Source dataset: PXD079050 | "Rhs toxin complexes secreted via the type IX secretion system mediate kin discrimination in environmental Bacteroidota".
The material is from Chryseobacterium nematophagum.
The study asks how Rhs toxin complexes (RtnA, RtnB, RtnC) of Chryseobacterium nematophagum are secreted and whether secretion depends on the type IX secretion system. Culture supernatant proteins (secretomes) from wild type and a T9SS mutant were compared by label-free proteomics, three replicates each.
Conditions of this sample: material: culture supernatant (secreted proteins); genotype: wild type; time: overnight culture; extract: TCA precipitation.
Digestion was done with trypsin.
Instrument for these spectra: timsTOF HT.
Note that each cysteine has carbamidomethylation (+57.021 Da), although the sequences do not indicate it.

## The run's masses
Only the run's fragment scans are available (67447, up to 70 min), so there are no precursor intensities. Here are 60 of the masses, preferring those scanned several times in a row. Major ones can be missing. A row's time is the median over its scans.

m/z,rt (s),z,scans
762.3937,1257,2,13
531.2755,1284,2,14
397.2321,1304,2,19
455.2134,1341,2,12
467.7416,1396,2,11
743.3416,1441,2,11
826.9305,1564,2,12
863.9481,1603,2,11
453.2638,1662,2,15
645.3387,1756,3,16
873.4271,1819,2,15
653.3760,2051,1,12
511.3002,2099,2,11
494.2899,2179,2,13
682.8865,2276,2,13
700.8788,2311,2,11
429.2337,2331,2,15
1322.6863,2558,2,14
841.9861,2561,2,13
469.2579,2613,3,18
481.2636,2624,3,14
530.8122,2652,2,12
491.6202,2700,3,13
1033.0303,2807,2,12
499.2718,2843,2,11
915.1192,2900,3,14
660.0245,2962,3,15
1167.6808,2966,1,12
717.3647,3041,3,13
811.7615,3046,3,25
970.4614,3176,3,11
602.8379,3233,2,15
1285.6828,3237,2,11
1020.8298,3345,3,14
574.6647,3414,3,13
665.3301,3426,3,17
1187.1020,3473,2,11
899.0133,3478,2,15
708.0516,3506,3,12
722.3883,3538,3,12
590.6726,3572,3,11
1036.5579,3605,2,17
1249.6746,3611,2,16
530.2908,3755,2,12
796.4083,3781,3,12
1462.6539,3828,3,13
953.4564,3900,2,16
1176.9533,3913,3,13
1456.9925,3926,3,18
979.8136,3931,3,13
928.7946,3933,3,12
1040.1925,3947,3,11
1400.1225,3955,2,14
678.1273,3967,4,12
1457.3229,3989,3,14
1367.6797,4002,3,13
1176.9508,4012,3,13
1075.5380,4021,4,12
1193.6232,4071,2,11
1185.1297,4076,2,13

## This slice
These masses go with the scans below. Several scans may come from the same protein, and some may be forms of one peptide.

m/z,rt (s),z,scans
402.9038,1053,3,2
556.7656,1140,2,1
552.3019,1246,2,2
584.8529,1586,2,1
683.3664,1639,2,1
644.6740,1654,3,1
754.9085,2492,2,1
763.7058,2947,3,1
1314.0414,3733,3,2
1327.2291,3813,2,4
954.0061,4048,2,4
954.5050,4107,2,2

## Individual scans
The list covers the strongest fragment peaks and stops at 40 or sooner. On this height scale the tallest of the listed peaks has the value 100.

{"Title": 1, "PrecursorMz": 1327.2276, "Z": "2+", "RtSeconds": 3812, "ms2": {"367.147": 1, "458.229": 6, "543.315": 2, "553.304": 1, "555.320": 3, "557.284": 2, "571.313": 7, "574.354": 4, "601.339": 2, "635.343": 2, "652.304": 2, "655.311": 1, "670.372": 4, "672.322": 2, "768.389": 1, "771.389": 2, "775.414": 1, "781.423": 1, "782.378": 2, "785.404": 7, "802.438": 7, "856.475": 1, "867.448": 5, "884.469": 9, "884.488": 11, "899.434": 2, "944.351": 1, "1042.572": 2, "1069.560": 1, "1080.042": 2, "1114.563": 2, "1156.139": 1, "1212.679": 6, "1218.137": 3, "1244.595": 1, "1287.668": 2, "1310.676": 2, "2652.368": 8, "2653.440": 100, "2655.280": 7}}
Interpretation: TEINIVDVPSAVQSVVSLNNINSLK
Conf.: good, 90%
Other candidates: nothing close
What each peak is: 458.229: b4 | 543.315: a5 | 553.304: b5-H2O | 571.313: b5 | 574.354: y5 | 670.372: b6 | 785.404: b7 | 802.438: y7 | 856.475: a8 | 867.448: b8-NH3 | 884.469: b8 | 2653.440: parent

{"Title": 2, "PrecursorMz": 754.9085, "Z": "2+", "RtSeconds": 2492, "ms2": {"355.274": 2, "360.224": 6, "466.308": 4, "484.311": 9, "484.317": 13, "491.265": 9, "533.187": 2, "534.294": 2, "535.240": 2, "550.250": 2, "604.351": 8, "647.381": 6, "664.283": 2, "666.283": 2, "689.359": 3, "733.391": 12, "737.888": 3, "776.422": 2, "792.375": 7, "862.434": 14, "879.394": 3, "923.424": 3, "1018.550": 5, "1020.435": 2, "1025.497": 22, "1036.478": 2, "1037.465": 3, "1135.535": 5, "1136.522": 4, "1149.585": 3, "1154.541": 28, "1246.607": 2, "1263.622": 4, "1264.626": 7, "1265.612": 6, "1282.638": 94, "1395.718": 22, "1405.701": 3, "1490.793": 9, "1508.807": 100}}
Interpretation: LLKEYQ(+0.98)ELMNVK
Conf.: firm, 99%
Other candidates: nothing close
What each peak is: 355.274: b3 | 360.224: y3 | 466.308: b4-H2O | 484.311: b4 | 491.265: y4 | 534.294: int. LKEY | 535.240: int. YQ(+0.98)EL | 550.250: int. KEYQ(+0.98) | 604.351: y5 | 647.381: b5 | 689.359: y11-H2O²⁺ | 733.391: y6 | 776.422: b6 | 862.434: y7 | 1018.550: b8 | 1025.497: y8 | 1136.522: y9-H2O | 1149.585: b9 | 1154.541: y9 | 1246.607: b10-NH3 | 1263.622: b10 | 1264.626: y10-H2O | 1265.612: y10-NH3 | 1282.638: y10 | 1395.718: y11 | 1508.807: parent

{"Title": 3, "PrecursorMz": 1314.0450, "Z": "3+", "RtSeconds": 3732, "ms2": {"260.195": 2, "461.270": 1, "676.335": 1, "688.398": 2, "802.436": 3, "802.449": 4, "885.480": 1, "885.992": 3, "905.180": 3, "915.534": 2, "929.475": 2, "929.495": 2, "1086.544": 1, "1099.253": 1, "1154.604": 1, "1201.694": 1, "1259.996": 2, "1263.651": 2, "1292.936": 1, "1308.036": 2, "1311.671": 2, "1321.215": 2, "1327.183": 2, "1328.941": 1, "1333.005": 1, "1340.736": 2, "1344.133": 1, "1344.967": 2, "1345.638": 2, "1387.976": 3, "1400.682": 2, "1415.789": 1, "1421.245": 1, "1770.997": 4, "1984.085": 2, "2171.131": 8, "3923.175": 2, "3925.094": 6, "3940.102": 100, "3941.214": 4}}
Interpretation: FATIEPASNVEKTEINIVDVPSAVQSVVSLNNINSLK
Conf.: good, 90%
Other candidates: nothing close
What each peak is: 260.195: y2 | 461.270: y4 | 688.398: y6 | 802.436: y7 | 885.480: y17²⁺ | 915.534: y8 | 929.475: b17²⁺ | 1308.036: parent-H2O³⁺ | 1327.183: b25²⁺ | 1415.789: y13 | 1984.085: y19 | 2171.131: b20

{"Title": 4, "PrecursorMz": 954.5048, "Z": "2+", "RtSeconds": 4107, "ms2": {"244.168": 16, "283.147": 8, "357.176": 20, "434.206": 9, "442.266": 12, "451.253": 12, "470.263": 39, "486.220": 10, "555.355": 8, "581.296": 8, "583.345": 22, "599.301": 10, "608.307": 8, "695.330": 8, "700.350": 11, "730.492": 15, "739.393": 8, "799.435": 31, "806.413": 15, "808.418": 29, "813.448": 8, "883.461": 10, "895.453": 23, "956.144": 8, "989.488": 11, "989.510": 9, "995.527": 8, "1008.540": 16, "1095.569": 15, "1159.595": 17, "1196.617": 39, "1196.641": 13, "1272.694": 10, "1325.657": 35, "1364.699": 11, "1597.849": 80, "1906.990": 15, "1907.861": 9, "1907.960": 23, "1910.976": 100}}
Interpretation: YFPEVLGLMSDAIIN(+0.98)PK
Conf.: tentative, 50%
Other candidates: nothing close
What each peak is: 244.168: y2 | 283.147: a2 | 799.435: y15²⁺ | 806.413: b7 | 989.488: y9 | 1159.595: y11 | 1272.694: y12 | 1597.849: y15

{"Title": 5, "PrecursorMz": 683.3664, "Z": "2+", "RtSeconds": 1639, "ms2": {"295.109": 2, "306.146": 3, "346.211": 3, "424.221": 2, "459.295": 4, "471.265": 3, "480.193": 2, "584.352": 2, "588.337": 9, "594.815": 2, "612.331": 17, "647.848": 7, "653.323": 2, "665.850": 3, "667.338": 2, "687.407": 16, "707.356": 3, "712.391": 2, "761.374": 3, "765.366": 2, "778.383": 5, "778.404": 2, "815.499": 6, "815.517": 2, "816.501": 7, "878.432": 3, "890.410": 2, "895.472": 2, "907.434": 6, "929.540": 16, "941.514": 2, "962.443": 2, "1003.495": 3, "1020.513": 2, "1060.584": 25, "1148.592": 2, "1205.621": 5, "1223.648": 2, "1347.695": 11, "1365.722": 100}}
Interpretation: AAYMNKVELQAK
Conf.: firm, 99%
Other candidates: nothing close
What each peak is: 306.146: b3 | 346.211: y3 | 459.295: y4 | 480.193: int. AYMN | 588.337: y5 | 612.331: y10²⁺ | 647.848: y11²⁺ | 687.407: y6 | 761.374: b7-NH3 | 778.383: b7 | 815.499: y7 | 890.410: b8-NH3 | 907.434: b8 | 929.540: y8 | 1003.495: b9-NH3 | 1020.513: b9 | 1060.584: y9 | 1148.592: b10 | 1205.621: y10-H2O | 1223.648: y10 | 1365.722: parent

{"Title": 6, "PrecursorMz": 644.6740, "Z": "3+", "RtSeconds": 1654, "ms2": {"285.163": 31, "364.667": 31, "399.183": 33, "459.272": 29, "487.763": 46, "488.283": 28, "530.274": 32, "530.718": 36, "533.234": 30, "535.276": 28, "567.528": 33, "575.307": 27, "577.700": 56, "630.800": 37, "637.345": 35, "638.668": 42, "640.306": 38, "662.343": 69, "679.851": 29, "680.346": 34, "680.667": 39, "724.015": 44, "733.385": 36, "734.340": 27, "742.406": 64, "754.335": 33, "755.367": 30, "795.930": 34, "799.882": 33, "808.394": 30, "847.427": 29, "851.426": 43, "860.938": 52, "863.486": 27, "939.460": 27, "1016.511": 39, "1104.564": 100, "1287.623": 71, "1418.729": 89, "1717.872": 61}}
Interpretation: TIEGLKADEKNASSIAER
Conf.: good, 90%
Other candidates: nothing close
What each peak is: 488.283: y4 | 638.668: parent-H2O³⁺ | 662.343: y6 | 733.385: y7 | 847.427: y8 | 1104.564: y10 | 1418.729: y13 | 1717.872: y16

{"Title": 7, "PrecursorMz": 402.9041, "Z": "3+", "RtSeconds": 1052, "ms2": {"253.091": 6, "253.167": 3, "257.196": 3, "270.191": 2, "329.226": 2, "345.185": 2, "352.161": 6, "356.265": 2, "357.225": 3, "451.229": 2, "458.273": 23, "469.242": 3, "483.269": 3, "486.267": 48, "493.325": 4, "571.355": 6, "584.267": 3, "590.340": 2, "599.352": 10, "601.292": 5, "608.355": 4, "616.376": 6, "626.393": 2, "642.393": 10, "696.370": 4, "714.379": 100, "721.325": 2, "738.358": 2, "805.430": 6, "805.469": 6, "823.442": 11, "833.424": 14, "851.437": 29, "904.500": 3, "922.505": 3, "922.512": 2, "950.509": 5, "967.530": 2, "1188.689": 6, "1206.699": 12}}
Interpretation: no peptide assigned

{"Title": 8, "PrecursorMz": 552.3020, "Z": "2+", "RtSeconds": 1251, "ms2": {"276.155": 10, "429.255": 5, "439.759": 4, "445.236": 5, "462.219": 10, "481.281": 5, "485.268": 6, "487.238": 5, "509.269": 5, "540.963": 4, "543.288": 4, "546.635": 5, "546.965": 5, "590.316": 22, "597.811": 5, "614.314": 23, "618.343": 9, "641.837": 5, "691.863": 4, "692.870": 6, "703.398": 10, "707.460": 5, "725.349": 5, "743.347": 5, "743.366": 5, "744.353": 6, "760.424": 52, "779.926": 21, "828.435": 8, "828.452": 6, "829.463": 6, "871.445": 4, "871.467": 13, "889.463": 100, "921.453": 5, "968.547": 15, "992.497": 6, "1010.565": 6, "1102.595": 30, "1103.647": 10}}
Compared with scan 6, this peptide measures about 828.41 Da lighter. Moved by the same mass: scan 6's y10 to 276.155 (y2 here), y13 to 590.316 (y5 here), y16 to 889.463 (y8 here).
Interpretation: TIEGLKADEK
Conf.: firm, 99%
Other candidates: nothing close
What each peak is: 276.155: y2 | 445.236: y8²⁺ | 462.219: y4 | 590.316: y5 | 703.398: y6 | 760.424: y7 | 828.452: b8 | 829.463: b8 isotope | 871.445: y8-H2O | 889.463: y8

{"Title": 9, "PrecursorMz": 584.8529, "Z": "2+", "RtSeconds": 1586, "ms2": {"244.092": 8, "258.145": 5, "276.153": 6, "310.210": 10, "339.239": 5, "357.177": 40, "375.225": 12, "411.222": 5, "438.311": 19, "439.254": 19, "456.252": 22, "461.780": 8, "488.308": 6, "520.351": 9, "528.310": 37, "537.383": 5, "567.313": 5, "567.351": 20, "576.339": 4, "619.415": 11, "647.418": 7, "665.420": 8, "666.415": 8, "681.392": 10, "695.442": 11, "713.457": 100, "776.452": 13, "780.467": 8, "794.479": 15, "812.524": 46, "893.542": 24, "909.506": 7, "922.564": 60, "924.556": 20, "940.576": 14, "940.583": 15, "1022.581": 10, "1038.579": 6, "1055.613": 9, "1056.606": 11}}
Interpretation: LDQVKPLVEK
Conf.: firm, 99%
Other candidates: nothing close
What each peak is: 244.092: int. DQ | 258.145: y2-H2O | 276.153: y2 | 310.210: int. PLV | 339.239: int. KPL | 357.177: b3 | 375.225: y3 | 438.311: int. VKPL | 439.254: int. PLVE | 456.252: b4 | 488.308: y4 | 528.310: y9²⁺ | 567.313: b5-NH3 | 567.351: y5-H2O | 576.339: parent-NH3²⁺ | 681.392: b6 | 695.442: y6-H2O | 713.457: y6 | 794.479: b7 | 812.524: y7 | 893.542: b8 | 922.564: y8-H2O | 940.583: y8 | 1022.581: b9 | 1038.579: y9-NH3 | 1055.613: y9

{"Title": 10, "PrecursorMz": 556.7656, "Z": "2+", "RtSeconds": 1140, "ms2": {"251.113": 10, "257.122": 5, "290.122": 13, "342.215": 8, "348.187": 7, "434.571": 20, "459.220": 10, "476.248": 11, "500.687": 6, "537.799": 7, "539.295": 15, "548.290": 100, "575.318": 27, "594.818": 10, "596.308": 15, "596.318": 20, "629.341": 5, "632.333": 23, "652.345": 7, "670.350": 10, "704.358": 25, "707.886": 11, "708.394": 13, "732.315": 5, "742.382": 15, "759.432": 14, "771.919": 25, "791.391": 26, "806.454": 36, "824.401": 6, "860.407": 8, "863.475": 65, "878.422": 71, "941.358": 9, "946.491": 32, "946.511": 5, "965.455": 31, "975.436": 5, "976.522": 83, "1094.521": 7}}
Interpretation: FSSSEVQNSK
Conf.: firm, 99%
Other candidates: nothing close
What each peak is: 348.187: y3 | 459.220: y4-NH3 | 476.248: y4 | 575.318: y5 | 704.358: y6 | 791.391: y7 | 860.407: y8-H2O | 878.422: y8 | 965.455: y9

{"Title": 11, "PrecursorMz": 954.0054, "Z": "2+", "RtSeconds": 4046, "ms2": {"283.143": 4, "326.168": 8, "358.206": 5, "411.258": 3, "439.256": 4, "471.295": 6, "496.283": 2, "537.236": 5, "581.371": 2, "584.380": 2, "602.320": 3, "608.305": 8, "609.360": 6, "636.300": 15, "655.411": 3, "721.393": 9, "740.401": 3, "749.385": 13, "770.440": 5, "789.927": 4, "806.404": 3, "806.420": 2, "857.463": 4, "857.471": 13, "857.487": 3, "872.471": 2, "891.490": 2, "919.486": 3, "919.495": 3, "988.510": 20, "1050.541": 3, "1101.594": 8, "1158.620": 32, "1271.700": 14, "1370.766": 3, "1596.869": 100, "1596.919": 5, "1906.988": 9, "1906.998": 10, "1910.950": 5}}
Interpretation: YFPEVLGLMSDAIINPK
Conf.: firm, 99%
Other candidates: nothing close
What each peak is: 283.143: a2 | 326.168: int. PEV | 358.206: y3 | 439.256: int. PEVL | 471.295: y4 | 537.236: b4 | 584.380: y5 | 608.305: a5 | 609.360: int. PEVLGL | 636.300: b5 | 655.411: y6 | 721.393: a6 | 749.385: b6 | 770.440: y7 | 789.927: y15-H2O²⁺ | 806.404: b7 | 857.471: y8 | 872.471: y16²⁺ | 891.490: a8 | 919.495: b8 | 988.510: y9 | 1050.541: b9 | 1101.594: y10 | 1158.620: y11 | 1271.700: y12 | 1370.766: y13 | 1596.869: y15 | 1906.998: parent

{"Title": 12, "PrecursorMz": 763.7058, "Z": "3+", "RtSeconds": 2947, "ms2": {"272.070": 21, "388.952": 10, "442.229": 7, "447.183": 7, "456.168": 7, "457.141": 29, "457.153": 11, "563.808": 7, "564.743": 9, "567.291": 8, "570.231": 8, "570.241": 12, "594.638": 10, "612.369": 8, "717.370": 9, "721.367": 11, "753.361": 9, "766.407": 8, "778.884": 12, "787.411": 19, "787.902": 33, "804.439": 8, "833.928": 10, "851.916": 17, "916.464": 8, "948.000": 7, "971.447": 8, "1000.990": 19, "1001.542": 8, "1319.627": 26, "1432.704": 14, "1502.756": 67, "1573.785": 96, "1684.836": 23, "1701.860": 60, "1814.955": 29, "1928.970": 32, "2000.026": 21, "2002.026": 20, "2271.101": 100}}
Interpretation: QCANLQAAIADAEQ(+0.98)RGEMALK
Conf.: good, 85%
Other candidates: nothing close
What each peak is: 272.070: b2-NH3 | 456.168: b4-H2O | 457.153: b4-NH3 | 567.291: y10²⁺ | 570.231: b5-NH3 | 778.884: y15-H2O²⁺ | 787.411: y7-NH3 | 787.902: y15²⁺ | 804.439: y7 | 851.916: y16²⁺ | 916.464: y8-NH3 | 1000.990: y19²⁺ | 1319.627: y12 | 1432.704: y13 | 1684.836: y16-H2O

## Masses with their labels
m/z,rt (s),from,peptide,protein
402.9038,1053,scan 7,unknown,-
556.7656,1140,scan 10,FSSSEVQNSK,Insulinase family protein (A0A3M7L815)
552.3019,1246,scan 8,TIEGLKADEK,Insulinase family protein (A0A3M7L815)
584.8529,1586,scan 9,LDQVKPLVEK,Insulinase family protein (A0A3M7L815)
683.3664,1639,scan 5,AAYMNKVELQAK,"KRT6A of Homo sapiens (or a close relative), a contaminant"
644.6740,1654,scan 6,TIEGLKADEKNASSIAER,Insulinase family protein (A0A3M7L815)
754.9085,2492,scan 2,LLKEYQ(+0.98)ELMNVK,"KRT6A of Homo sapiens (or a close relative), a contaminant"
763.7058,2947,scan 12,QCANLQAAIADAEQ(+0.98)RGEMALK,"KRT6A of Homo sapiens (or a close relative), a contaminant"
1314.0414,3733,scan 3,FATIEPASNVEKTEINIVDVPSAVQSVVSLNNINSLK,Insulinase family protein (A0A3M7L815)
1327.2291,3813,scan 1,TEINIVDVPSAVQSVVSLNNINSLK,Insulinase family protein (A0A3M7L815)
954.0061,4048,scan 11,YFPEVLGLMSDAIINPK,Insulinase family protein (A0A3M7L815)
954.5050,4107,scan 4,YFPEVLGLMSDAIIN(+0.98)PK (only a guess),"Insulinase family protein (A0A3M7L815), if the peptide is right"

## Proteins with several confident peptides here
- Scans 1, 3, 6, 8, 9, 10 and 11: 7 peptides of Insulinase family protein (D1632_15190, A0A3M7L815). These scans cover residues 129-155, 158-175, 228-237 and 249-285 of its 677 residues. Scan 4 may belong here too.
- Scans 2, 5 and 12: 3 peptides of Keratin, type II cytoskeletal 6A (KRT6A, P02538, Homo sapiens), a common contaminant. These scans cover residues 276-287, 401-421 and 444-455 of its 564 residues.